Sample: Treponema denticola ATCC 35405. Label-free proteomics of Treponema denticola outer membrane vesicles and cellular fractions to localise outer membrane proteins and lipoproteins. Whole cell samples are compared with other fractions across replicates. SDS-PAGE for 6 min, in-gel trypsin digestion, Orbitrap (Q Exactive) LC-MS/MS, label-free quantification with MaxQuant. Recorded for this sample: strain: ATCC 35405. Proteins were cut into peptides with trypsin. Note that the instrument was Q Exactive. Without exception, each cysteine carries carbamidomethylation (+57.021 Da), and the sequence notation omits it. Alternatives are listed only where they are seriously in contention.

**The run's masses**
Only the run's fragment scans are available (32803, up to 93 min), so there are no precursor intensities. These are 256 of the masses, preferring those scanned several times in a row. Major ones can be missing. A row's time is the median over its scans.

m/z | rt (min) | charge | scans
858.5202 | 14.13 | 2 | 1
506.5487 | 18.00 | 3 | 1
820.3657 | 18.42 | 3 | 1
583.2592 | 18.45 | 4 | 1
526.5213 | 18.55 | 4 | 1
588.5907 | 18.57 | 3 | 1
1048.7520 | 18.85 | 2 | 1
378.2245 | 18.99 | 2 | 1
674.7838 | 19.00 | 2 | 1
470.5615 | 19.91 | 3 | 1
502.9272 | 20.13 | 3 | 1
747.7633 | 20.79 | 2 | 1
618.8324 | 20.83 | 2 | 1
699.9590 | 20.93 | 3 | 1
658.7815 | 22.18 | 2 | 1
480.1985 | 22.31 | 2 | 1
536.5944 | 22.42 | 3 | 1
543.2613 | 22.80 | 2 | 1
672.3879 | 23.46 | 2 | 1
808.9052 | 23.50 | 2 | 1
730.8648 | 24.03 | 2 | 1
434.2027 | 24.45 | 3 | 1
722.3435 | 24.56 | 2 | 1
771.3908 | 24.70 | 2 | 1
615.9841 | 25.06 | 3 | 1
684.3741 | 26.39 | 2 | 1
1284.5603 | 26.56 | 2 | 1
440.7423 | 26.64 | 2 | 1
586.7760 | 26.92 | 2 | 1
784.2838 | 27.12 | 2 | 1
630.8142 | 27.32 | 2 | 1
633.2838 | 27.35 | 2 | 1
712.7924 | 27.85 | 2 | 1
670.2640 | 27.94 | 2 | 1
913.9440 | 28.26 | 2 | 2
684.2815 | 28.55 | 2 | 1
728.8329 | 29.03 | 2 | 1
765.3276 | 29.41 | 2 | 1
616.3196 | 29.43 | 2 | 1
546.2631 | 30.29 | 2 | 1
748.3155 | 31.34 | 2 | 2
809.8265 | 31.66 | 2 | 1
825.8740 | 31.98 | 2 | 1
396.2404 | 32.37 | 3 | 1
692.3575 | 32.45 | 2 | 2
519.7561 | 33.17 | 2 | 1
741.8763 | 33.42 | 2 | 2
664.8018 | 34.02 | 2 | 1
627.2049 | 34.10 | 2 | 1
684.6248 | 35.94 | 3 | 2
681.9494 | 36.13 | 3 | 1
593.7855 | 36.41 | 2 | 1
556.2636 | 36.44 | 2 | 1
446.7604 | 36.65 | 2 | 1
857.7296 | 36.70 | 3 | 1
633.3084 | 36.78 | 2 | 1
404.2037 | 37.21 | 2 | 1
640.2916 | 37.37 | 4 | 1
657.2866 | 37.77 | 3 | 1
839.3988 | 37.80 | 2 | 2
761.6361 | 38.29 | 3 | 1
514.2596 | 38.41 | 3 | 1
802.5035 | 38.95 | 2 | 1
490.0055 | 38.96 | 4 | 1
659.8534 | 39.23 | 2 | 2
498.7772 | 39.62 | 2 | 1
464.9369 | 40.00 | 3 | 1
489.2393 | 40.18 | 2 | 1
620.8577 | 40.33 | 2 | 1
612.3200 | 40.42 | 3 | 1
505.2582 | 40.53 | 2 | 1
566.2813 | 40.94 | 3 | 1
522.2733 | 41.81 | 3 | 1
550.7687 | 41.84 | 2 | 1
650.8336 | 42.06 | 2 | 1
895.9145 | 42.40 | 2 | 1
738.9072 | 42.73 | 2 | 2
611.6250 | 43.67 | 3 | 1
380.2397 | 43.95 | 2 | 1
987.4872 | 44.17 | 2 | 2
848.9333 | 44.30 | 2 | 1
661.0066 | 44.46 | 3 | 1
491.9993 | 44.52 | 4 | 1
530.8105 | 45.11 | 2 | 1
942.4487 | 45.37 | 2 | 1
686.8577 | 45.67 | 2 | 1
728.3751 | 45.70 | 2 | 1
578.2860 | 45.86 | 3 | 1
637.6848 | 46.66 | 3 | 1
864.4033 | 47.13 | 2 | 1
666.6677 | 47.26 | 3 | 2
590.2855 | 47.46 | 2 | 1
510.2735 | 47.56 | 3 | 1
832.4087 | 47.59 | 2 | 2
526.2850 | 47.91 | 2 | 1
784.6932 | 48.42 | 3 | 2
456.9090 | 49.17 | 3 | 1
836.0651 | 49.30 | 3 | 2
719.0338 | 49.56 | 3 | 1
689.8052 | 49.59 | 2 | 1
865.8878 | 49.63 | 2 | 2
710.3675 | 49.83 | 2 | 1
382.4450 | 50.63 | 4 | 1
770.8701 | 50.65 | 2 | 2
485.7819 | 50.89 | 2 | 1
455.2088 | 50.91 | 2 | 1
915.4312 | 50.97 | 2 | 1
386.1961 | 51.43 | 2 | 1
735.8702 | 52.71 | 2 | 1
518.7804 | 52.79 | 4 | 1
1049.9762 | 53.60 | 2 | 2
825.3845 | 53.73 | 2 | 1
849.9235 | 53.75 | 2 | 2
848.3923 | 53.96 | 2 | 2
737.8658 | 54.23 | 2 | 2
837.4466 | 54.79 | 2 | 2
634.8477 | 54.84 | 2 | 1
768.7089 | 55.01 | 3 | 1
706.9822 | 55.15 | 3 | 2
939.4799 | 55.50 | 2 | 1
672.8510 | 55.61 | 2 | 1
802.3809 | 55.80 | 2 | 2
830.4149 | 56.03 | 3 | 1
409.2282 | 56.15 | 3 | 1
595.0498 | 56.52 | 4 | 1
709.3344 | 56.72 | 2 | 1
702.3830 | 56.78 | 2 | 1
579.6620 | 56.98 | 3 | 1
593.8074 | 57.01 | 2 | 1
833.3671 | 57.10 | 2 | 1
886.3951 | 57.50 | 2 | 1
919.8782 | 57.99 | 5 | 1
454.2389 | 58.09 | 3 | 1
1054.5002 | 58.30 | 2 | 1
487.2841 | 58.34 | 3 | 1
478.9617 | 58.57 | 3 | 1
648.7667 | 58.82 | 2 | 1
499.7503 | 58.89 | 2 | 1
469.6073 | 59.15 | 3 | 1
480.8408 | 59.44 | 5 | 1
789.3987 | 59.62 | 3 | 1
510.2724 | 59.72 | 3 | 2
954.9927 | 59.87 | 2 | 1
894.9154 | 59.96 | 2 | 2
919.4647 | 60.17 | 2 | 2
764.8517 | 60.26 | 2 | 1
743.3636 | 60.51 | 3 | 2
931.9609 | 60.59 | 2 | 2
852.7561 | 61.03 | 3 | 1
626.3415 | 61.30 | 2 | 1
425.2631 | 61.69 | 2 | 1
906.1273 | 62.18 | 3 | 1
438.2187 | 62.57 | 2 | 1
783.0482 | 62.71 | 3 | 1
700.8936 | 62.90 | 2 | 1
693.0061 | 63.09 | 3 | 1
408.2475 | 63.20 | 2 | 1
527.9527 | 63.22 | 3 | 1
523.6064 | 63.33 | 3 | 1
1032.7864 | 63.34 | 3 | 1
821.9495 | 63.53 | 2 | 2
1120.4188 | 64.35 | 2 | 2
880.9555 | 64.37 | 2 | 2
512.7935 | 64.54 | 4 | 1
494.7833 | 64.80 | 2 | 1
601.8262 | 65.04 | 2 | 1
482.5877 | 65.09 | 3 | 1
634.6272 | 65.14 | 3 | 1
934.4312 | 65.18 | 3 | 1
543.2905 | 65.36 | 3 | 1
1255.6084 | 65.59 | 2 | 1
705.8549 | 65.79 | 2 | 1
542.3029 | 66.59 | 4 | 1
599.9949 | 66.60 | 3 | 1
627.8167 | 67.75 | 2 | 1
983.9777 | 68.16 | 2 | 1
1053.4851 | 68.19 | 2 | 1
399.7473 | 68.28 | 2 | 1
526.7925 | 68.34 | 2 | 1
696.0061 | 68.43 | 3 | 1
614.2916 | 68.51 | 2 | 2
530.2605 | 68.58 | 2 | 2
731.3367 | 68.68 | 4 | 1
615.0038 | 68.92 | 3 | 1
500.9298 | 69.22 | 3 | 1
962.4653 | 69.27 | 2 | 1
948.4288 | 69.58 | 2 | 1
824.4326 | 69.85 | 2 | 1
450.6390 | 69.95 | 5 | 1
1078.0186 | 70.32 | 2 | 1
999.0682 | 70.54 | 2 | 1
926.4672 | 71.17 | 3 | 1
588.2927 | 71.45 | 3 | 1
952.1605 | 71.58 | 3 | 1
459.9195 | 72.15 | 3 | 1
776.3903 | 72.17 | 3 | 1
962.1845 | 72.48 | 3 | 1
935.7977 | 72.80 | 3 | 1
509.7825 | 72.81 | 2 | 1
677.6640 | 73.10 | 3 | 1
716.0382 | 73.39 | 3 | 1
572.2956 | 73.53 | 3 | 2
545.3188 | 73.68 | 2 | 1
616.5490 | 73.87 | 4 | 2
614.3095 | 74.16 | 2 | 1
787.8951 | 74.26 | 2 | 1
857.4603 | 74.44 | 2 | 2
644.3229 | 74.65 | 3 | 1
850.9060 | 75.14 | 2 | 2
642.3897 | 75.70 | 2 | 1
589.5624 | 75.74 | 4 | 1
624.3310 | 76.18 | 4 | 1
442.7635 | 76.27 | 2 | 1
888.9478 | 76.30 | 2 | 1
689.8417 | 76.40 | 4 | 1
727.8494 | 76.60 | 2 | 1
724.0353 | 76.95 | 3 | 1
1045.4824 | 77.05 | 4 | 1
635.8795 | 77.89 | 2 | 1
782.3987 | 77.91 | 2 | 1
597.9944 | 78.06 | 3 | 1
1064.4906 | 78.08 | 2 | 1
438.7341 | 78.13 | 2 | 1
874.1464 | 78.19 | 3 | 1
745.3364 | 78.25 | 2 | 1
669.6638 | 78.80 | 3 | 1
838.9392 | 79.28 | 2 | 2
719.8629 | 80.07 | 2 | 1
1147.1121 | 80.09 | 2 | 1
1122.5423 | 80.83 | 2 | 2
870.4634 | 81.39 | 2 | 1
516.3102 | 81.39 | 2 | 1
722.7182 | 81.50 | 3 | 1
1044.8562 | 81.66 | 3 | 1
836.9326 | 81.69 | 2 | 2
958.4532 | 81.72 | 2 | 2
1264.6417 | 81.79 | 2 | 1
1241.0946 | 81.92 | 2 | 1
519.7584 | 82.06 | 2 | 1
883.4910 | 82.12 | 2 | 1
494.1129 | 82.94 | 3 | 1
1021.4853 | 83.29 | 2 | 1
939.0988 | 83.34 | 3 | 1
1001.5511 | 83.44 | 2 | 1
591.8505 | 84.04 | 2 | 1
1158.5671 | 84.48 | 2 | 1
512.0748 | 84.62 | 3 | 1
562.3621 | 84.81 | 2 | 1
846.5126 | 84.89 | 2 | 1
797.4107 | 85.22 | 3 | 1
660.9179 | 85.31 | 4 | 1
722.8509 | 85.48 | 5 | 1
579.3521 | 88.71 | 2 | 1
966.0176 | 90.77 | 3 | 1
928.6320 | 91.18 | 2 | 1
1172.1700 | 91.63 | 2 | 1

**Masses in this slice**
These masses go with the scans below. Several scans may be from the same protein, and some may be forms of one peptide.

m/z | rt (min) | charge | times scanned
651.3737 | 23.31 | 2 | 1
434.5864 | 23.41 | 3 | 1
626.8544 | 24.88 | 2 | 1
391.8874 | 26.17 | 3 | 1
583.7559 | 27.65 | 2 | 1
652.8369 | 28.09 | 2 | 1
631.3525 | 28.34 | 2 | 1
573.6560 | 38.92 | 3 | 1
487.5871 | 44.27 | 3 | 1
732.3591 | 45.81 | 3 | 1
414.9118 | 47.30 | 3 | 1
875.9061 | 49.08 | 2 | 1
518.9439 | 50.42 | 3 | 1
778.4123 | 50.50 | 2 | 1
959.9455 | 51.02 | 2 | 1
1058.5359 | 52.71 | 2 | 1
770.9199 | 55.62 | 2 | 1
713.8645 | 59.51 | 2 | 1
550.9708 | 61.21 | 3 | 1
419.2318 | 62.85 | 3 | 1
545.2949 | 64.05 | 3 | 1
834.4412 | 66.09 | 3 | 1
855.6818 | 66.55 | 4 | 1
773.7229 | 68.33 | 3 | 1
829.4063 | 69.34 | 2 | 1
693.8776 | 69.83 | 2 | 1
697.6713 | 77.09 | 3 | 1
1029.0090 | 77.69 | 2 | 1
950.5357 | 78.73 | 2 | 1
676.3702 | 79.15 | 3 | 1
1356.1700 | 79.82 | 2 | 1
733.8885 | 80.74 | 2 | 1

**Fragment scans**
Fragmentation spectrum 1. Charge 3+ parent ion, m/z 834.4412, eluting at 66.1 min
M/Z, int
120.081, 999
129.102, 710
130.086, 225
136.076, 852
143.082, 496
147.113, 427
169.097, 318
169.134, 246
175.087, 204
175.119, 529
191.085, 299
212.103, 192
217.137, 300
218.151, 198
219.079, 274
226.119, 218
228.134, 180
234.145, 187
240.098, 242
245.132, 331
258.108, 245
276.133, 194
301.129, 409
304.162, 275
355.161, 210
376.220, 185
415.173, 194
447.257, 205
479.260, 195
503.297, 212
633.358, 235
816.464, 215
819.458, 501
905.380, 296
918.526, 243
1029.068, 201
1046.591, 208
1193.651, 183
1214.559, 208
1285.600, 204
Fragment assignments: no ion series assigned
Proposed peptide: unassigned

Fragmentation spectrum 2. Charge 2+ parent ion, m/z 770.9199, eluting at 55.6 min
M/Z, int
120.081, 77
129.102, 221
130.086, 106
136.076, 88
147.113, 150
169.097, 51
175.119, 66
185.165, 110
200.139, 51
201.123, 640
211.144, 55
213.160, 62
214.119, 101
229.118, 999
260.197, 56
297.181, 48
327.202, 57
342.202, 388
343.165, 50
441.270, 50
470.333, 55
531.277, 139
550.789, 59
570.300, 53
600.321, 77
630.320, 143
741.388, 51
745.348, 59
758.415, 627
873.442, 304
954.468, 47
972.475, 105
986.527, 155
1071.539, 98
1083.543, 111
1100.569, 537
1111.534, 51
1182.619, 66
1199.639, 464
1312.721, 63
Fragment assignments: y1 +K = 147.113, y5 = 531.277, y7 +AR = 758.415, y8 +D = 873.442, y9 +I = 986.527, y10 +N = 1100.569, y10^2 = 550.789, y11 +V = 1199.639, y11^2 = 600.321, y12 +I = 1312.721, b2 +DL = 229.118, b3 +I = 342.202, b4 +V = 441.270, y1-H2O = 129.102, y1-NH3 = 130.086, y7-NH3 = 741.388, y10-NH3 = 1083.543, y11-NH3 = 1182.619, a2 = 201.123, PA internal = 169.097, IV-CO internal = 185.165, IV internal = 213.160, VN internal = 214.119, IVN internal = 327.202
Proposed peptide: DLIVNIDARPASEK
Certainty: 99%
Competing matches: n/a

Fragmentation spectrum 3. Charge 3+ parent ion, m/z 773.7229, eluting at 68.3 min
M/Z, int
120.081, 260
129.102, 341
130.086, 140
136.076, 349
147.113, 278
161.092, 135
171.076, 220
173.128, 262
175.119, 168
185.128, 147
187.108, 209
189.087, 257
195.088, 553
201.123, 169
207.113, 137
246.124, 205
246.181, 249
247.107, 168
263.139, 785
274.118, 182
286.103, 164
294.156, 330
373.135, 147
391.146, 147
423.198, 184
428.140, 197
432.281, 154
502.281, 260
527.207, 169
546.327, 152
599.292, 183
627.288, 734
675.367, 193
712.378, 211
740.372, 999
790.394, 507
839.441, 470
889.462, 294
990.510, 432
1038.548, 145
Fragment assignments: y1 +K = 147.113, y2 +V = 246.181, y3^2 +V = 173.128, y4 +S = 432.281, y5 +N = 546.327, y6 +E = 675.367, y7 +D = 790.394, y8 +V = 889.462, y9 +T = 990.510, b2 +GH = 195.088, b3 +V = 294.156, b4 +E = 423.198, b6 +GF = 627.288, b7 +L = 740.372, b8 +V = 839.441, y1-H2O = 129.102, y1-NH3 = 130.086, a6 = 599.292, a7 = 712.378, ST-CO internal = 161.092, ST-H2O internal = 171.076, VS internal = 187.108, ST internal = 189.087, VT internal = 201.123, STSD internal = 391.146, imm(F) = 120.081
Proposed peptide: GHVEGFLVSTSDVTVDENSVVK with an M+1 precursor
Certainty: 99%
Competing matches: n/a

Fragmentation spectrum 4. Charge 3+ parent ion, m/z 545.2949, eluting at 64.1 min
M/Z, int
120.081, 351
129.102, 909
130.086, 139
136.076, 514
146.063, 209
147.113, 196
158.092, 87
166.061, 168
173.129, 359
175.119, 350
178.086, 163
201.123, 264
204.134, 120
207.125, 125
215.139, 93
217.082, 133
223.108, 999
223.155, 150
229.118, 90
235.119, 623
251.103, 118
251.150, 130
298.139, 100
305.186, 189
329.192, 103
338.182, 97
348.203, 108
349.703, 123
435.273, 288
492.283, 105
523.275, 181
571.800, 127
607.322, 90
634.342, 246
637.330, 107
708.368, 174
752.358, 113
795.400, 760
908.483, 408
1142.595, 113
Fragment assignments: y1 +R = 175.119, y3 +LF = 435.273, y5 +GD = 607.322, y6 +T = 708.368, y7 +S = 795.400, y8 +I = 908.483, y9^2 +H = 523.275, y10 +P = 1142.595, y10^2 = 571.800, b2 +SY = 251.103, b4 +KI = 492.283, y1-NH3 = 158.092, a2 = 223.108, IS-CO internal = 173.129, IS internal = 201.123, PH-CO internal = 207.125, HI-CO internal = 223.155, DL internal = 229.118, PH internal = 235.119, HI internal = 251.150, HIS internal = 338.182, IPH internal = 348.203, imm(F) = 120.081, imm(Y) = 136.076
Proposed peptide: SYKIPHISTGDLFR
Certainty: 99%
Competing matches: n/a

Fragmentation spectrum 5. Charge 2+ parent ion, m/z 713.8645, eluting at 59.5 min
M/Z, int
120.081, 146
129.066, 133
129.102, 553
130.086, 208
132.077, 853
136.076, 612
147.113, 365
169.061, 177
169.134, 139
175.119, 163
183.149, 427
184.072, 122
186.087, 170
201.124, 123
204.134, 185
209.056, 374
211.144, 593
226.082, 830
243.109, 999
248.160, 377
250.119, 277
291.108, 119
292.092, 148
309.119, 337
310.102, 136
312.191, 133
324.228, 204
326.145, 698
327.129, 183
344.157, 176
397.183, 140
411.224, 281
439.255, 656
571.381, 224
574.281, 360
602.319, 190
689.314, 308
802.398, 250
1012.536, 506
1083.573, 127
Fragment assignments: y1 +K = 147.113, y2 +T = 248.160, y3 +Y = 411.224, y4 +Y = 574.281, y5 +D = 689.314, y6 +I = 802.398, y8 +PL = 1012.536, y9 +A = 1083.573, b2 +NQ = 243.109, b3 +T = 344.157, y1-H2O = 129.102, y1-NH3 = 130.086, b2-NH3 = 226.082, b3-H2O = 326.145, b3-NH3 = 327.129, b4-H2O = 397.183, PL-CO internal = 183.149, PL internal = 211.144, PLI internal = 324.228, PLID internal = 439.255, PLIDY internal = 602.319, imm(Y) = 136.076
Proposed peptide: NQTAPLIDYYTK
Certainty: 99%
Competing matches: n/a

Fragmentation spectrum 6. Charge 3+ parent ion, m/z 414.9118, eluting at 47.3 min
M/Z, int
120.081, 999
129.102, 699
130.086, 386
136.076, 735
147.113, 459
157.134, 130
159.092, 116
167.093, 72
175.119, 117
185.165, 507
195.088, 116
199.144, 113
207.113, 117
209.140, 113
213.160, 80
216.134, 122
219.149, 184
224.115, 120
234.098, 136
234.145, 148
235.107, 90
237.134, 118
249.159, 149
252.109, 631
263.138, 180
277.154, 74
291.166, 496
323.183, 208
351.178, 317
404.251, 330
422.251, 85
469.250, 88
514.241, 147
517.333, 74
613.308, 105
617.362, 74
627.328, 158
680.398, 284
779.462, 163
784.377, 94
Fragment assignments: y1 +K = 147.113, y2 +S = 234.145, y3 +G = 291.166, y4 +I = 404.251, y5 +I = 517.333, y6 +Y = 680.398, y7 +V = 779.462, b2 +IV = 213.160, y1-H2O = 129.102, y1-NH3 = 130.086, y2-H2O = 216.134, a2 = 185.165, GH-CO internal = 167.093, GH internal = 195.088, HV-CO internal = 209.140, HV internal = 237.134, YI-CO internal = 249.159, GGH internal = 252.109, VY internal = 263.138, YI internal = 277.154, VGGH internal = 351.178, imm(Y) = 136.076
Proposed peptide: IVGGHVYIIGSK
Certainty: 99%
Competing matches: n/a

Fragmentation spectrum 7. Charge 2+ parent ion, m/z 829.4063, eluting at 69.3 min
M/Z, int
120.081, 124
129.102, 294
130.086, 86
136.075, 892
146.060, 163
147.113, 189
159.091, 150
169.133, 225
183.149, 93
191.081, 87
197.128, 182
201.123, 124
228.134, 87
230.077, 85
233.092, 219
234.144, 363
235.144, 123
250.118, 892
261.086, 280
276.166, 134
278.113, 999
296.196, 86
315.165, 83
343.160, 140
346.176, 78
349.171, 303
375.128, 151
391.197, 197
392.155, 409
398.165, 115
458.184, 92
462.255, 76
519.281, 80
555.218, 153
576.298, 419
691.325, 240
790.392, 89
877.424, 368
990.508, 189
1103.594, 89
Fragment assignments: y1 +K = 147.113, y2 +S = 234.144, y3 +D = 349.171, y4 +I = 462.255, y5 +G = 519.281, y6 +G = 576.298, y7 +D = 691.325, y8 +V = 790.392, y9 +S = 877.424, y10 +I = 990.508, y11 +L = 1103.594, b2 +NY = 278.113, b3 +N = 392.155, b4 +Y = 555.218, y1-H2O = 129.102, y1-NH3 = 130.086, b2-NH3 = 261.086, b3-NH3 = 375.128, a2 = 250.118, IS internal = 201.123, GGI internal = 228.134, DGG internal = 230.077, DGGI internal = 343.160, NYL internal = 391.197, imm(Y) = 136.075
Proposed peptide: NYNYLISVDGGIDSK
Certainty: 99%
Competing matches: n/a

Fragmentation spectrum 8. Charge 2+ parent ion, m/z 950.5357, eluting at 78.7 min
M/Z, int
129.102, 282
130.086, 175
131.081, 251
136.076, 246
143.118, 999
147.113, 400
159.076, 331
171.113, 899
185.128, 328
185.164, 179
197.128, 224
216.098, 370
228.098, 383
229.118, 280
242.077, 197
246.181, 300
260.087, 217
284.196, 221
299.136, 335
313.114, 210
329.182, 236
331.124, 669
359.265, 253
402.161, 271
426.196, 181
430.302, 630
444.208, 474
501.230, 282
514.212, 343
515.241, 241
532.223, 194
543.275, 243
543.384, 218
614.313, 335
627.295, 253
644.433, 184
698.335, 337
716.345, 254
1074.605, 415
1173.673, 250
Fragment assignments: y1 +K = 147.113, y2 +V = 246.181, y3 +L = 359.265, y4 +A = 430.302, y5 +I = 543.384, y6 +T = 644.433, y10 = 1074.605, y11 +V = 1173.673, b2 +AV = 171.113, b3 +I = 284.196, b6 +DSG = 543.275, b7 +A = 614.313, y1-H2O = 129.102, y1-NH3 = 130.086, a2 = 143.118, AL internal = 185.128, SGA internal = 216.098, ID internal = 229.118, DSG-H2O internal = 242.077, DSG internal = 260.087, SGAL internal = 329.182, DSGA internal = 331.124
Proposed peptide: AVIDSGALVSDDLTIALVK
Certainty: 99%
Competing matches: n/a

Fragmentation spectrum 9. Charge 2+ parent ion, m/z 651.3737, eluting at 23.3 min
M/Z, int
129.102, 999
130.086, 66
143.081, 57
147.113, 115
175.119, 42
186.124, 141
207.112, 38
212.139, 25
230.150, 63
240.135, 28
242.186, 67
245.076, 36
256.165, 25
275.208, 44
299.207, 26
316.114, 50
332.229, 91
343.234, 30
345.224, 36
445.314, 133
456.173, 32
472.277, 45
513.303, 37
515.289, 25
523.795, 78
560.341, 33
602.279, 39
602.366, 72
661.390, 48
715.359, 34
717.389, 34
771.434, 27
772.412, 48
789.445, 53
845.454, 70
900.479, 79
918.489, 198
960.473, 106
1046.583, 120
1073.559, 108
Fragment assignments: y1 +K = 147.113, y2 +K = 275.208, y3 +G = 332.229, y4 +L = 445.314, y5 +D = 560.341, y6 +T = 661.390, y7 +Q = 789.445, y8 +E = 918.489, y9 +K = 1046.583, y9^2 = 523.795, b2 +AA = 143.081, b3 +I = 256.165, b5 +KE = 513.303, y1-H2O = 129.102, y1-NH3 = 130.086, y7-H2O = 771.434, y8-H2O = 900.479, LGK internal = 299.207
Proposed peptide: AAIKEQTDLGKK
Certainty: 99%
Competing matches: n/a

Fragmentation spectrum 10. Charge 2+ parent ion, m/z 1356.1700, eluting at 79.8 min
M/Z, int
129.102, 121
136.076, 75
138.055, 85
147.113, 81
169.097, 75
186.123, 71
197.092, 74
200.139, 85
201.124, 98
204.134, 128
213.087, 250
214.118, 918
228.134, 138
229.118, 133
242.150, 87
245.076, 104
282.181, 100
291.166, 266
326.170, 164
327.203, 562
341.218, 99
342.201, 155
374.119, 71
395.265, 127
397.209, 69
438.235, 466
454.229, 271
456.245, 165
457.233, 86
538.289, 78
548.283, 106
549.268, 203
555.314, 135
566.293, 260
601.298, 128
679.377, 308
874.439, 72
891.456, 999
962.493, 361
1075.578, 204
Fragment assignments: y1 +K = 147.113, y2 +G = 204.134, y3 +S = 291.166, y4 +F = 438.235, y5 +Q = 566.293, y6 +I = 679.377, y8 +PD = 891.456, y9 +A = 962.493, y10 +L = 1075.578, b2 +VN = 214.118, b3 +L = 327.203, b5 +LD = 555.314, y1-H2O = 129.102, y5-H2O = 548.283, y5-NH3 = 549.268, b2-NH3 = 197.092, b5-NH3 = 538.289, a2 = 186.123, AP internal = 169.097, NL-CO internal = 200.139, TV internal = 201.124, PD internal = 213.087, NL internal = 228.134, LD internal = 229.118, IQ internal = 242.150, DE internal = 245.076, LAP internal = 282.181, PDI internal = 326.170, NLL internal = 341.218, LLD internal = 342.201, DEE internal = 374.119, LAPD internal = 397.209, PDIQ internal = 454.229, NLLD internal = 456.245, PDIQF internal = 601.298, imm(Y) = 136.076
Proposed peptide: VNLLDLDEEDYDTVLAPDIQFSGK with an M+2 precursor
Certainty: 99%
Competing matches: n/a

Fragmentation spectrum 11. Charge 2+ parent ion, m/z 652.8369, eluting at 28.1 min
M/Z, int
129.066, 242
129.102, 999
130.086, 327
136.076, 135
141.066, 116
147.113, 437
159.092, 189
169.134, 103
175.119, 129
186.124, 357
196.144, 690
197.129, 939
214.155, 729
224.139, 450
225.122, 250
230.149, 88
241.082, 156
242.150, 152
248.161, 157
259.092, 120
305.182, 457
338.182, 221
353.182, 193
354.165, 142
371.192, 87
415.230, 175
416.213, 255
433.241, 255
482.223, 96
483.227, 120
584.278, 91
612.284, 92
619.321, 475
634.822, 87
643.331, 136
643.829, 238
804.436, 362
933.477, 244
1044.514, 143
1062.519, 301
Fragment assignments: y1 +K = 147.113, y2 +T = 248.161, y3 +G = 305.182, y4 +Q = 433.241, y5 +W = 619.321, y7 +GK = 804.436, y8 +E = 933.477, y9 +E = 1062.519, b2 +QL = 242.150, b3 +E = 371.192, y1-H2O = 129.102, y1-NH3 = 130.086, y2-H2O = 230.149, y4-H2O = 415.230, y4-NH3 = 416.213, y9-H2O = 1044.514, b2-H2O = 224.139, b2-NH3 = 225.122, b3-H2O = 353.182, b3-NH3 = 354.165, b4-H2O = 482.223, a2 = 214.155, precursor-H2O^2 = 643.331, GK internal = 186.124, EE-H2O internal = 241.082, EE internal = 259.092, imm(W) = 159.092, precursor-H2O^2 isotope = 643.829
Proposed peptide: QLEEGKWQGTK with an M+1 precursor
Certainty: 99%
Competing matches: n/a

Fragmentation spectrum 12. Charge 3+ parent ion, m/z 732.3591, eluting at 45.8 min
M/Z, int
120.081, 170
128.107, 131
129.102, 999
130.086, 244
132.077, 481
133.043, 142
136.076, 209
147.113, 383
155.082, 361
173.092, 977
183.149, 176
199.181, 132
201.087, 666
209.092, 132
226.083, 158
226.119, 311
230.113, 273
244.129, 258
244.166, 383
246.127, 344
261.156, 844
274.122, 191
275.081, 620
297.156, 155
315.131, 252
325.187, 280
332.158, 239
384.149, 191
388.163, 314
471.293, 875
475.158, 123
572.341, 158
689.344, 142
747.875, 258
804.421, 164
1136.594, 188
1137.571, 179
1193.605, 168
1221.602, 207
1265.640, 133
Fragment assignments: y1 +K = 147.113, y2 +N = 261.156, y4 +PI = 471.293, y5 +T = 572.341, y10 = 1136.594, y11 +E = 1265.640, y13^2 +TQ = 747.875, y14^2 +I = 804.421, b2 +AE = 201.087, b3 +N = 315.131, b4 +C = 475.158, y1-H2O = 129.102, y1-NH3 = 130.086, y2-NH3 = 244.129, a2 = 173.092, TQ internal = 230.113, CI-CO internal = 246.127, CI internal = 274.122, NC internal = 275.081, PIN internal = 325.187, NCI internal = 388.163, imm(C(cam)) = 133.043, imm(Y) = 136.076
Proposed peptide: AENCIITQEGSKEYTPINK
Certainty: 99%
Competing matches: n/a

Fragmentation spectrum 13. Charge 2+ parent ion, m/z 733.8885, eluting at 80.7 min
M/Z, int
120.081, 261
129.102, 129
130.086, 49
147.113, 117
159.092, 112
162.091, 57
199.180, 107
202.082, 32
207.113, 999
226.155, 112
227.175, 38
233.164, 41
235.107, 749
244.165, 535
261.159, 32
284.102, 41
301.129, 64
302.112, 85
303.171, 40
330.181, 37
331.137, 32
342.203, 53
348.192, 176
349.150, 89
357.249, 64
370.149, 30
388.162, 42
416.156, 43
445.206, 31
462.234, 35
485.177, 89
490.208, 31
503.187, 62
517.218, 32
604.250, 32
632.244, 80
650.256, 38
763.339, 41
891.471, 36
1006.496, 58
Fragment assignments: y1 +K = 147.113, y2 +P = 244.165, y3 +I = 357.249, y7 = 891.471, y8 +D = 1006.496, b2 +SF = 235.107, b3 +L = 348.192, y1-H2O = 129.102, y1-NH3 = 130.086, y2-H2O = 226.155, b3-H2O = 330.181, a2 = 207.113, LL-CO internal = 199.180, NS internal = 202.082, LL internal = 227.175, FL-CO internal = 233.164, FL internal = 261.159, WN internal = 301.129, DW internal = 302.112, NSF-H2O internal = 331.137, LLD internal = 342.203, NSF internal = 349.150, WNS-H2O internal = 370.149, WNS internal = 388.162, DWN internal = 416.156, NSFI internal = 462.234, DWNS internal = 503.187, imm(F) = 120.081, imm(W) = 159.092
Proposed peptide: SFLLDWNSFIPK
Certainty: 99%
Competing matches: n/a

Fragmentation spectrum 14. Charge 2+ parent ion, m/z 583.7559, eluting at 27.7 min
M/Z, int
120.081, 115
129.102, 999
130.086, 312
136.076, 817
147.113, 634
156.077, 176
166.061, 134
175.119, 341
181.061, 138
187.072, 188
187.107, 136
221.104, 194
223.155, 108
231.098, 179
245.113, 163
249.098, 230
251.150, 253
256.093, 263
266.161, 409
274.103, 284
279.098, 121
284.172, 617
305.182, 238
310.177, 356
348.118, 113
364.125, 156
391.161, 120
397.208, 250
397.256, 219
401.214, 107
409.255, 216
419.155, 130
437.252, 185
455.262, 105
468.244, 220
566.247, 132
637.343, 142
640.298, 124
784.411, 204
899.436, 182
Fragment assignments: no ion series assigned
Proposed peptide: no reliable match

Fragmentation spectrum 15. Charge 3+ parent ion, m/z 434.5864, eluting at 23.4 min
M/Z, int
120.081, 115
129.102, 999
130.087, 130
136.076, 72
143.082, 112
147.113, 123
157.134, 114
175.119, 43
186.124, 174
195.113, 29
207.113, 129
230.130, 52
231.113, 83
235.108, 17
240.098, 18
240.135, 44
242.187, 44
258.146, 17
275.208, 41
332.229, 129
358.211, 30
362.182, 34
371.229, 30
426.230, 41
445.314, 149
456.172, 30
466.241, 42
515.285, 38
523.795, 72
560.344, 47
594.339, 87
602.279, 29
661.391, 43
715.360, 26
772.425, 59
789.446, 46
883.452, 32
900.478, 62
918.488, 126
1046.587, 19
Same neutral mass as scan 9, in a different charge state and at about the same time. Recurring here: scan 9's y3, y4, y5, y6, y7, y8, y9 and y9^2.
Fragment assignments: y1 +K = 147.113, y2 +K = 275.208, y3 +G = 332.229, y4 +L = 445.314, y5 +D = 560.344, y6 +T = 661.391, y7 +Q = 789.446, y8 +E = 918.488, y9 +K = 1046.587, y9^2 = 523.795, b2 +AA = 143.082, y1-H2O = 129.102, y1-NH3 = 130.087, y7-NH3 = 772.425, y8-H2O = 900.478, y9-NH3^2 = 515.285, IKE internal = 371.229
Proposed peptide: AAIKEQTDLGKK
Certainty: 99%
Competing matches: n/a

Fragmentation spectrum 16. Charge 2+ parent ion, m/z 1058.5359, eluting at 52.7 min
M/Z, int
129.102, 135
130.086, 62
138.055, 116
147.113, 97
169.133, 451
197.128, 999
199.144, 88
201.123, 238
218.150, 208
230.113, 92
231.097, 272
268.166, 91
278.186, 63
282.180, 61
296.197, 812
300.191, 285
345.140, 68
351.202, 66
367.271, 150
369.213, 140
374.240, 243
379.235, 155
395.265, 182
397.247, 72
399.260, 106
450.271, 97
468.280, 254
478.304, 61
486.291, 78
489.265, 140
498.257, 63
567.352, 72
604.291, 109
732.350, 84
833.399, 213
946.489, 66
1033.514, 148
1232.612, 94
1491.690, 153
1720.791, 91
Fragment assignments: no ion series assigned
Proposed peptide: not identified

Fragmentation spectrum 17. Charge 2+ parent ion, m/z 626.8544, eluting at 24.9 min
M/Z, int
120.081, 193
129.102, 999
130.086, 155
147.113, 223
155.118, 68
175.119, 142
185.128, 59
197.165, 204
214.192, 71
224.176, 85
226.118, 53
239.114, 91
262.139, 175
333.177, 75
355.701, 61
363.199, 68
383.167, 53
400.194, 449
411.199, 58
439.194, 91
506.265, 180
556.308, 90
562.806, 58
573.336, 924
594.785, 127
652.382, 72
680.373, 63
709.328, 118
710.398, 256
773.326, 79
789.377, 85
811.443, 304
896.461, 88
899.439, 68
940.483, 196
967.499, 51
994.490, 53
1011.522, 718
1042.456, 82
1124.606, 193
Fragment assignments: y1 +R = 175.119, y3 +TS = 363.199, y5 +PI = 573.336, y6 +H = 710.398, y6^2 = 355.701, y7 +T = 811.443, y8 +E = 940.483, y9 +A = 1011.522, y9^2 = 506.265, y10 +I = 1124.606, y10^2 = 562.806, b6 = 680.373, y5-NH3 = 556.308, y9-NH3 = 994.490, b2-H2O = 224.176, a2 = 214.192, a6 = 652.382, IA internal = 185.128, TH internal = 239.114, AETH internal = 439.194
Proposed peptide: KIAETHPITSR
Certainty: 99%
Competing matches: n/a

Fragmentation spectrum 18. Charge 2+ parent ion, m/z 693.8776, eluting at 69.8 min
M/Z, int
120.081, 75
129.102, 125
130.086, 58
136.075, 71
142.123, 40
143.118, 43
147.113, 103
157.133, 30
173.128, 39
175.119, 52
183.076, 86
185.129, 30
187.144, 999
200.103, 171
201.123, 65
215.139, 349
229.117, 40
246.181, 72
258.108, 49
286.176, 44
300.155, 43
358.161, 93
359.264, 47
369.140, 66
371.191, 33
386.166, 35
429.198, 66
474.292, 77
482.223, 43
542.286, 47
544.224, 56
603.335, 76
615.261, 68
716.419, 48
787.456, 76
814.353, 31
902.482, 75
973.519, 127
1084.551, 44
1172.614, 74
Fragment assignments: y1 +K = 147.113, y2 +V = 246.181, y3 +I = 359.264, y4 +D = 474.292, y5 +E = 603.335, y6 +L = 716.419, y7 +A = 787.456, y8 +D = 902.482, y9 +A = 973.519, y11 +AQ = 1172.614, b2 +TI = 215.139, b3 +A = 286.176, y1-H2O = 129.102, y1-NH3 = 130.086, y10-NH3 = 1084.551, y10-H2O^2 = 542.286, a2 = 187.144, IA-CO internal = 157.133, IA internal = 185.129, AQ internal = 200.103, DI-CO internal = 201.123, DI internal = 229.117, ADA internal = 258.108, DAL internal = 300.155, LED internal = 358.161, ADAL internal = 371.191, AQAD internal = 386.166, DALE internal = 429.198
Proposed peptide: TIAQADALEDIVK
Certainty: 99%
Competing matches: n/a

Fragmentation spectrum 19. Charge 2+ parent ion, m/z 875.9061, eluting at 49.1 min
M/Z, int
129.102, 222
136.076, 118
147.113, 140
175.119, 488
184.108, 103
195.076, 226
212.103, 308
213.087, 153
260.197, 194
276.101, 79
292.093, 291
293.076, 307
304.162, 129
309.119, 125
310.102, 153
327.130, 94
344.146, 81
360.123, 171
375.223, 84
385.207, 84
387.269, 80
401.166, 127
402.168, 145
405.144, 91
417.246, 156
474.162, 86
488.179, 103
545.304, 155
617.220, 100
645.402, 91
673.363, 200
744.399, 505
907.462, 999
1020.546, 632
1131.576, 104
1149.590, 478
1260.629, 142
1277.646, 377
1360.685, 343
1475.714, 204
Fragment assignments: y1 +R = 175.119, y2 +E = 304.162, y3 +L = 417.246, y4 +Q = 545.304, y5 +Q = 673.363, y6 +A = 744.399, y7 +Y = 907.462, y8 +I = 1020.546, y9 +E = 1149.590, y10 +Q = 1277.646, b2 +NP = 212.103, b3 +D = 327.130, b4 +M[Oxidation] = 474.162, y9-H2O = 1131.576, y10-NH3 = 1260.629, y11-CH4SO = 1360.685, y12-CH4SO = 1475.714, b2-NH3 = 195.076, b3-H2O = 309.119, b3-NH3 = 310.102, a2 = 184.108, PD internal = 213.087, M[Oxidation]Q internal = 276.101, PDM[Oxidation] internal = 360.123, M[Oxidation]QE internal = 405.144, PDM[Oxidation]Q internal = 488.179, PDM[Oxidation]QE internal = 617.220, imm(Y) = 136.076
Proposed peptide: NPDM[Oxidation]QEIYAQQLER
Certainty: 99%
Competing matches: n/a

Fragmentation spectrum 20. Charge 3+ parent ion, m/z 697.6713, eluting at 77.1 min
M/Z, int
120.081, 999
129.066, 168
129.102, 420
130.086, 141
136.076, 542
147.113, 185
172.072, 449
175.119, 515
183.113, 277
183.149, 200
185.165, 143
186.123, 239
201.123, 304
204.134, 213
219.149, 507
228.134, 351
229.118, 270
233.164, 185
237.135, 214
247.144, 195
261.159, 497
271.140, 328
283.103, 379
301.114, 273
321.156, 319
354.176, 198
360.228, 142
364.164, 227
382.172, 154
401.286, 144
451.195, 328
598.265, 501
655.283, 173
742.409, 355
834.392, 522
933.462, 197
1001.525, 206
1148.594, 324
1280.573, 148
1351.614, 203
Fragment assignments: y1 +K = 147.113, y2 +G = 204.134, y3 +C = 364.164, y4 +S = 451.195, y5 +F = 598.265, y7 +HV = 834.392, y8 +V = 933.462, y11 +DTM = 1280.573, y12 +A = 1351.614, b2 +GA = 129.066, b3 +V = 228.134, y1-H2O = 129.102, y1-NH3 = 130.086, y2-H2O = 186.123, GNV internal = 271.140, EGN-H2O internal = 283.103, EGN internal = 301.114, imm(F) = 120.081
Proposed peptide: GAVEGNVLADTMVHVFSCGK
Certainty: 99%
Competing matches: n/a

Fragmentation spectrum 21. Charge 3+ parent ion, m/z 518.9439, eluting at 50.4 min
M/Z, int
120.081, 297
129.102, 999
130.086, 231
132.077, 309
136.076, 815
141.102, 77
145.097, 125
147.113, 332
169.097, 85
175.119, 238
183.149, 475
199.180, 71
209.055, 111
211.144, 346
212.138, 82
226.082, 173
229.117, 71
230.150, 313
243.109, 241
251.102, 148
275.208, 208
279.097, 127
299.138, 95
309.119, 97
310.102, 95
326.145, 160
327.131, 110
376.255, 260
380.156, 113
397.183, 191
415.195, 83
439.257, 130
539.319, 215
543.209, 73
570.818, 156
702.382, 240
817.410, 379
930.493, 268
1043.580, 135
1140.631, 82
Against scan 5, this peptide measures about 128.10 Da heavier. The peaks in common include that scan's b2 and y1. Moved by the same mass: that scan's y2 to 376.255 (y3 here), y3 to 539.319 (y4 here), y4 to 702.382 (y5 here), y5 to 817.410 (y6 here), y6 to 930.493 (y7 here).
Fragment assignments: y1 +K = 147.113, y2 +K = 275.208, y3 +T = 376.255, y4 +Y = 539.319, y5 +Y = 702.382, y6 +D = 817.410, y7 +I = 930.493, y8 +L = 1043.580, y9 +P = 1140.631, y9^2 = 570.818, b2 +NQ = 243.109, b4 +TA = 415.195, y1-H2O = 129.102, y1-NH3 = 130.086, b2-NH3 = 226.082, b3-H2O = 326.145, b3-NH3 = 327.131, b4-H2O = 397.183, AP-CO internal = 141.102, AP internal = 169.097, PL-CO internal = 183.149, PL internal = 211.144, TK-H2O internal = 212.138, ID internal = 229.117, TK internal = 230.150, DY-CO internal = 251.102, DY internal = 279.097, PLID internal = 439.257, DYYT internal = 543.209, imm(Y) = 136.076
Proposed peptide: NQTAPLIDYYTKK
Certainty: 99%
Competing matches: n/a

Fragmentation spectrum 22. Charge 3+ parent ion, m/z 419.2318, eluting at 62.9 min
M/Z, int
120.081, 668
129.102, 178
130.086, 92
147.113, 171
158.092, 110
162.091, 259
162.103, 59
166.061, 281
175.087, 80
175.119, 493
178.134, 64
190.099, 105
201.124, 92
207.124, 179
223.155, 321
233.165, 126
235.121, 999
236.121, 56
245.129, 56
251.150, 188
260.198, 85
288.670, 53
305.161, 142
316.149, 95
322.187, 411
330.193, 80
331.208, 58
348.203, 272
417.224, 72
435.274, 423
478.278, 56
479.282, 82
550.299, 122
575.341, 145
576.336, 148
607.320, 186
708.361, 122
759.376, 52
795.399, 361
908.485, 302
Against scan 4, this peptide measures about 378.19 Da lighter. The peaks in common include scan 4's y1, y3, y5, y6, y7 and y8.
Fragment assignments: y1 +R = 175.119, y2 +F = 322.187, y3 +L = 435.274, y4 +D = 550.299, y5 +G = 607.320, y6 +T = 708.361, y7 +S = 795.399, y8 +I = 908.485, b3 +IPH = 348.203, y1-NH3 = 158.092, y2-NH3 = 305.161, b3-H2O = 330.193, IS internal = 201.124, PH-CO internal = 207.124, HI-CO internal = 223.155, PH internal = 235.121, HI internal = 251.150, imm(F) = 120.081
Proposed peptide: IPHISTGDLFR
Certainty: 99%
Competing matches: n/a

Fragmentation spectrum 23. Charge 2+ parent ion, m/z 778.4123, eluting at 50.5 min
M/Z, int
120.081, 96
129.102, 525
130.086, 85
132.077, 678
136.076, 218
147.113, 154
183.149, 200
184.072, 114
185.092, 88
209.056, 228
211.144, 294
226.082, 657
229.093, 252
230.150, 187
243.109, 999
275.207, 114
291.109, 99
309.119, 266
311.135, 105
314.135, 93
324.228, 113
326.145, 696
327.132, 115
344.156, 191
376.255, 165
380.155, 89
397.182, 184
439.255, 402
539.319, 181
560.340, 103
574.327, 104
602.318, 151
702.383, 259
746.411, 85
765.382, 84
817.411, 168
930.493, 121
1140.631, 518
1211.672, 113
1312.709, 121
Fragment assignments: y1 +K = 147.113, y2 +K = 275.207, y3 +T = 376.255, y4 +Y = 539.319, y5 +Y = 702.383, y6 +D = 817.411, y7 +I = 930.493, y9 +PL = 1140.631, y10 +A = 1211.672, y11 +T = 1312.709, b2 +NQ = 243.109, b3 +T = 344.156, y1-H2O = 129.102, y1-NH3 = 130.086, b2-NH3 = 226.082, b3-H2O = 326.145, b3-NH3 = 327.132, b4-H2O = 397.182, PL-CO internal = 183.149, PL internal = 211.144, TK internal = 230.150, PLI internal = 324.228, PLID internal = 439.255, PLIDY internal = 602.318, PLIDYY internal = 765.382, imm(Y) = 136.076
Proposed peptide: NQTAPLIDYYTKK with an M+1 precursor
Certainty: 99%
Competing matches: n/a

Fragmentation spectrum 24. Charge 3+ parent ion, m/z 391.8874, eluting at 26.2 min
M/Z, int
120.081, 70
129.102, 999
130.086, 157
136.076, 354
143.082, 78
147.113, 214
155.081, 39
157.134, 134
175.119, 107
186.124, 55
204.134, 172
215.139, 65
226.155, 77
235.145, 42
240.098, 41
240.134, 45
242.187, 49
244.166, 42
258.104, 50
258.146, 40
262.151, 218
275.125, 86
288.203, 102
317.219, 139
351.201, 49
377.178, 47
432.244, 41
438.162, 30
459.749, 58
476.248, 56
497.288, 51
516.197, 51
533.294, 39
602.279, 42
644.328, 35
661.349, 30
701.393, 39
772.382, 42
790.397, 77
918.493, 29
Against scan 9, this peptide measures about 128.09 Da lighter. The peaks in common include scan 9's b2 and y1. Moved by the same mass: scan 9's y3 to 204.134 (y2 here), y4 to 317.219 (y3 here), y5 to 432.244 (y4 here), y6 to 533.294 (y5 here), y7 to 661.349 (y6 here).
Fragment assignments: y1 +K = 147.113, y2 +G = 204.134, y3 +L = 317.219, y4 +D = 432.244, y5 +T = 533.294, y6 +Q = 661.349, y7 +E = 790.397, y8 +K = 918.493, y8^2 = 459.749, b2 +AA = 143.082, y1-H2O = 129.102, y1-NH3 = 130.086, y2-H2O = 186.124, y5-H2O^2 = 258.146, y6-NH3 = 644.328, y7-H2O = 772.382
Proposed peptide: AAIKEQTDLGK
Certainty: 99%
Competing matches: n/a

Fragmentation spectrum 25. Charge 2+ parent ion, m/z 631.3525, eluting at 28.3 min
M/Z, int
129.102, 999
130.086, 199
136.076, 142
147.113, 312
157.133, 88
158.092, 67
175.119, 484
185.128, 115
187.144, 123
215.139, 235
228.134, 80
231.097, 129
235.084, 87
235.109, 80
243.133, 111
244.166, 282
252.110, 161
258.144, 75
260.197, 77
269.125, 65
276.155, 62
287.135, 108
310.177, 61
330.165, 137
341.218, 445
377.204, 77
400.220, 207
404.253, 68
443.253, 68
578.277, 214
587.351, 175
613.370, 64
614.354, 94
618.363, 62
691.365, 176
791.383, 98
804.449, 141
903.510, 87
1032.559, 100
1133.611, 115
Fragment assignments: y1 +K = 147.113, y2 +E = 276.155, y3 +T = 377.204, y5 +SN = 578.277, y6 +I = 691.365, y7 +I = 804.449, y8 +V = 903.510, y9 +E = 1032.559, y10 +T = 1133.611, b8^2 = 443.253, y1-H2O = 129.102, y1-NH3 = 130.086, y2-H2O = 258.144, TEV internal = 330.165
Proposed peptide: KTEVIISNTEK
Certainty: 99%
Competing matches: n/a

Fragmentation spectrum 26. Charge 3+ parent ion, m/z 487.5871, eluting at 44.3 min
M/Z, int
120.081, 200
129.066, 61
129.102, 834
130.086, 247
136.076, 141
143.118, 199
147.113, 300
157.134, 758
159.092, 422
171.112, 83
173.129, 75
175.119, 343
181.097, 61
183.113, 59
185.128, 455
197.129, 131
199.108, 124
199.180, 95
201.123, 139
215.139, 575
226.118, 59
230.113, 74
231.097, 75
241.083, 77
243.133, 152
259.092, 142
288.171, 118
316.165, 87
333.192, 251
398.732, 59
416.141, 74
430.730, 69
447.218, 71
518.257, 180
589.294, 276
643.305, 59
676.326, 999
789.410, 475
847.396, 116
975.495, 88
Fragment assignments: y1 +K = 147.113, y2 +W = 333.192, y7 = 847.396, y8 +K = 975.495, b2 +LE = 243.133, y1-H2O = 129.102, y1-NH3 = 130.086, y2-NH3 = 316.165, a2 = 215.139, DENG internal = 416.141, imm(W) = 159.092
Proposed peptide: LEEIKDENGVWK with an M+1 precursor
Certainty: 90%
Competing matches: n/a

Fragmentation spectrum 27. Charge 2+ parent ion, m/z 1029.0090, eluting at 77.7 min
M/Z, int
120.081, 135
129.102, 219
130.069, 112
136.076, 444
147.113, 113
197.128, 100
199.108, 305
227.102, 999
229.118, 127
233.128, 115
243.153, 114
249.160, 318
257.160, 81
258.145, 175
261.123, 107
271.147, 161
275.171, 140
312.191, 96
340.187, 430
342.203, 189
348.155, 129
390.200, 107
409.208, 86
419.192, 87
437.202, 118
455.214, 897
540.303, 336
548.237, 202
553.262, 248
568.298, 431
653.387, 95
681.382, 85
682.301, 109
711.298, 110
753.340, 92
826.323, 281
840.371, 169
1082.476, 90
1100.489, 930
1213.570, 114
Fragment assignments: y1 +K = 147.113, y2 +Q = 275.171, y3 +D = 390.200, y4 +Y = 553.262, y5 +E = 682.301, y6 +A = 753.340, y7 +S = 840.371, y9 +PY = 1100.489, y10 +I = 1213.570, y1-H2O = 129.102, y2-H2O = 257.160, y2-NH3 = 258.145, y9-H2O = 1082.476, a2 = 249.160, IPE internal = 340.187, IDL internal = 342.203, PYS internal = 348.155, PYSA internal = 419.192, PEID internal = 455.214, PYSAE internal = 548.237, PEIDL internal = 568.298, PEIDLI internal = 681.382, PYSAEY internal = 711.298, imm(Y) = 136.076
Proposed peptide: YIPEIDLIPYSAEYDQK
Certainty: 99%
Competing matches: n/a

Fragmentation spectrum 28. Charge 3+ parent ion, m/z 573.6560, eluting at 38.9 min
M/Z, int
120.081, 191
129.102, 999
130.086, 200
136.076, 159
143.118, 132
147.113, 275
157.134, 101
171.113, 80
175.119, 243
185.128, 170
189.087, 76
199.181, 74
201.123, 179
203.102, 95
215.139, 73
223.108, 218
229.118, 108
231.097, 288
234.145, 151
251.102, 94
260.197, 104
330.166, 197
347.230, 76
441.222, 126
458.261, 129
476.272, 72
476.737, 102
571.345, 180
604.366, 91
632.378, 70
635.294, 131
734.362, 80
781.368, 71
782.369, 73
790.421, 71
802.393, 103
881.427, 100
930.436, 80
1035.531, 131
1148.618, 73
Relative to scan 25, this peptide measures about 457.26 Da heavier. Shared peaks include scan 25's y1. Shifted by that mass: scan 25's y5 to 1035.531 (y9 here), y6 to 1148.618 (y10 here).
Fragment assignments: y1 +K = 147.113, y2 +S = 234.145, y3 +I = 347.230, y4 +E = 476.272, y5 +K = 604.366, y9 = 1035.531, y10 +I = 1148.618, b4 = 458.261, b5 +I = 571.345, y1-H2O = 129.102, y1-NH3 = 130.086, TEV internal = 330.166
Proposed peptide: KTEVIISNTEKEISK
Certainty: 99%
Competing matches: n/a

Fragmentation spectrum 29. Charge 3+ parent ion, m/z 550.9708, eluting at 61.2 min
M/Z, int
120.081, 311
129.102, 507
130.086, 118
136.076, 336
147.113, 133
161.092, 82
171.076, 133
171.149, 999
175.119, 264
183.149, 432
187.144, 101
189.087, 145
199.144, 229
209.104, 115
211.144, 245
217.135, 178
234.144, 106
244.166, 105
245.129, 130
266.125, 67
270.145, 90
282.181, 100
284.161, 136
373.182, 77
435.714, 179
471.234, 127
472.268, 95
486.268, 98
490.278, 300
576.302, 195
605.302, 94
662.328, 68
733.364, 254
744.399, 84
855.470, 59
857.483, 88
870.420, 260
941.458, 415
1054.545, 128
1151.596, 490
Fragment assignments: no ion series assigned
Proposed peptide: unknown

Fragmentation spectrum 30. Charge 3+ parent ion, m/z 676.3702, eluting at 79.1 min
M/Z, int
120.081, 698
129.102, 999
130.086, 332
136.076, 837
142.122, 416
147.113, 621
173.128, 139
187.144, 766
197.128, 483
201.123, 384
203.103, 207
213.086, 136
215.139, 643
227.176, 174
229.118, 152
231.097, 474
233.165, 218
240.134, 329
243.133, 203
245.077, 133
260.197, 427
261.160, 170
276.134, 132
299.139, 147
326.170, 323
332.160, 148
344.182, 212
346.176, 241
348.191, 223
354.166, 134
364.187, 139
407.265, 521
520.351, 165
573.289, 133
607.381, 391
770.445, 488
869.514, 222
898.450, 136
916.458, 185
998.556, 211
Fragment assignments: y1 +K = 147.113, y2 +L = 260.197, y3 +F = 407.265, y4 +L = 520.351, y5 +S = 607.381, y6 +Y = 770.445, y7 +V = 869.514, y8 +E = 998.556, b2 +IT = 215.139, b3 +E = 344.182, b8 = 916.458, y1-H2O = 129.102, y1-NH3 = 130.086, b2-H2O = 197.128, b3-H2O = 326.170, b8-H2O = 898.450, a2 = 187.144, SI-CO internal = 173.128, SI internal = 201.123, TE-CO internal = 203.103, TE-H2O internal = 213.086, EV internal = 229.118, TE internal = 231.097, LF-CO internal = 233.165, EL internal = 243.133, LF internal = 261.160, YSL-H2O internal = 346.176, SLF internal = 348.191, YSL internal = 364.187, imm(F) = 120.081, imm(Y) = 136.076
Proposed peptide: ITELEKDSIEVYSLFLK
Certainty: 99%
Competing matches: n/a

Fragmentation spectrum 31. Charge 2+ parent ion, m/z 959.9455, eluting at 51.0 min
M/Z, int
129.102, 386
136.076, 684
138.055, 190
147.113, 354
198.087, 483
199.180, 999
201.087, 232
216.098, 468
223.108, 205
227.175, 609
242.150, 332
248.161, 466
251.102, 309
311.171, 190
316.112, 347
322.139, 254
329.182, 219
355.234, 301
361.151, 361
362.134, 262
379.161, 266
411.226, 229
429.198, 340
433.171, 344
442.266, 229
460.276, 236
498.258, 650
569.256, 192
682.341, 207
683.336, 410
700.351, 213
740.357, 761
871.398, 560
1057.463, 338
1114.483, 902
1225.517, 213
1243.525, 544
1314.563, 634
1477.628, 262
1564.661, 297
Fragment assignments: y1 +K = 147.113, y2 +T = 248.161, y3 +Y = 411.226, y4 +S = 498.258, y6 +GQ = 683.336, y7 +G = 740.357, y8 +M = 871.398, y10 +GE = 1057.463, y11 +G = 1114.483, y12 +E = 1243.525, y13 +A = 1314.563, y14 +Y = 1477.628, y15 +S = 1564.661, b2 +LL = 227.175, b3 +Q = 355.234, b4 +S = 442.266, y1-H2O = 129.102, y12-H2O = 1225.517, a2 = 199.180, QS-H2O internal = 198.087, AE internal = 201.087, QS internal = 216.098, SY-CO internal = 223.108, LQ internal = 242.150, SY internal = 251.102, LQS-H2O internal = 311.171, SYA internal = 322.139, LQS internal = 329.182, QSY-H2O internal = 361.151, QSY internal = 379.161, imm(Y) = 136.076
Proposed peptide: LLQSYAEGGEMGGQSYTK
Certainty: 99%
Competing matches: n/a

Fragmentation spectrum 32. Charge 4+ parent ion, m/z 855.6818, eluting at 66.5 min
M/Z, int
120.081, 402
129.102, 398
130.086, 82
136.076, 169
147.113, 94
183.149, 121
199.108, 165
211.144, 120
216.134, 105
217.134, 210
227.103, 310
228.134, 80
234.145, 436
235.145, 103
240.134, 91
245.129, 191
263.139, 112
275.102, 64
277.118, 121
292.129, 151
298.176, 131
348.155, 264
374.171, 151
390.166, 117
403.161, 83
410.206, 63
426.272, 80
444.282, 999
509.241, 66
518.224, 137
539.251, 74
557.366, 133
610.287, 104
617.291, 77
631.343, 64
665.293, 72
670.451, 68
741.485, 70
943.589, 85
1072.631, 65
Fragment assignments: no ion series assigned
Proposed peptide: no confident match

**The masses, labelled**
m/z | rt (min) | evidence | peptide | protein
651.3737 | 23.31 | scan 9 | AAIKEQTDLGKK | adk
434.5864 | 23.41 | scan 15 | AAIKEQTDLGKK | adk
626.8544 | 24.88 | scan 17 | KIAETHPITSR | ABC transporter, permease protein, putative (Q73LL2)
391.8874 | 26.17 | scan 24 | AAIKEQTDLGK | adk
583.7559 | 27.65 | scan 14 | not assigned | -
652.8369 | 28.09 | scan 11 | QLEEGKWQGTK with an M+1 precursor | ABC transporter, permease protein, putative (Q73LL2)
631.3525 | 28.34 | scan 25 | KTEVIISNTEK | Lipoprotein (Q73L49)
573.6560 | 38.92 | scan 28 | KTEVIISNTEKEISK | Lipoprotein (Q73L49)
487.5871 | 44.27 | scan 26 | LEEIKDENGVWK with an M+1 precursor | Lipoprotein (Q73L49)
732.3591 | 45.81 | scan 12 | AENCIITQEGSKEYTPINK | Lipoprotein (Q73L49)
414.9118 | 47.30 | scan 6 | IVGGHVYIIGSK | ABC transporter, permease protein, putative (Q73LL2)
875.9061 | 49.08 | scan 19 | NPDM[Oxidation]QEIYAQQLER | ABC transporter, permease protein, putative (Q73LL2)
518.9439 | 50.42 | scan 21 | NQTAPLIDYYTKK | adk
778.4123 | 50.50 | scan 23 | NQTAPLIDYYTKK with an M+1 precursor | adk
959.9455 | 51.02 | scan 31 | LLQSYAEGGEMGGQSYTK | Lipoprotein (Q73L49)
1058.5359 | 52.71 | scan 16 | not assigned | -
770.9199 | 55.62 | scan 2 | DLIVNIDARPASEK | adk
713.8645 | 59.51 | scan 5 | NQTAPLIDYYTK | adk
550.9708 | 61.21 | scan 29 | not assigned | -
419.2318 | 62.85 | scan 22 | IPHISTGDLFR | adk
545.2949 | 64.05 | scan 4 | SYKIPHISTGDLFR | adk
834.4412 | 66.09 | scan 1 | not assigned | -
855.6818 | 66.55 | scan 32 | not assigned | -
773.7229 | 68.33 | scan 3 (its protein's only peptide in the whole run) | GHVEGFLVSTSDVTVDENSVVK with an M+1 precursor | Cell shape determination protein CcmA (Q73LH5) (rests on one peptide)
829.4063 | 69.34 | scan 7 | NYNYLISVDGGIDSK | rpe
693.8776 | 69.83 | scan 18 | TIAQADALEDIVK | adk
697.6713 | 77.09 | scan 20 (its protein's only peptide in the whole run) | GAVEGNVLADTMVHVFSCGK | Cell shape determination protein CcmA (Q73LH5) (rests on one peptide)
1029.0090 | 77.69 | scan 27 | YIPEIDLIPYSAEYDQK | Lipoprotein (Q73L49)
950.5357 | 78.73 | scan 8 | AVIDSGALVSDDLTIALVK | adk
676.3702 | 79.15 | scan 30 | ITELEKDSIEVYSLFLK | ABC transporter, permease protein, putative (Q73LL2)
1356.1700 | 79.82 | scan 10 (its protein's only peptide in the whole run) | VNLLDLDEEDYDTVLAPDIQFSGK with an M+2 precursor | Cell shape determination protein CcmA (Q73LH5) (rests on one peptide)
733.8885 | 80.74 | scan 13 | SFLLDWNSFIPK | Lipoprotein (Q73L49)

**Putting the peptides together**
- Scans 2, 4, 5, 8, 9, 15, 18, 21, 22, 23 and 24: 9 peptides of Adenylate kinase (adk, Q73NP0). These scans cover residues 23-48, 51-69, 89-101 and 172-198 of its 209 residues.
- Scans 3, 10 and 20: 3 peptides of Cell shape determination protein CcmA (TDE_1888, Q73LH5). These scans cover residues 7-30, 41-62 and 74-93 of its 125 residues.
- Scans 6, 11, 17, 19 and 30: 5 peptides of ABC transporter, permease protein, putative (TDE_1850, Q73LL2). These scans cover residues 53-64, 214-255 and 273-283 of its 444 residues.
- Scans 12, 13, 25, 26, 27, 28 and 31: 7 peptides of Lipoprotein (TDE_2016, Q73L49). These scans cover residues 32-46, 60-71, 108-125, 179-214 and 261-272 of its 356 residues.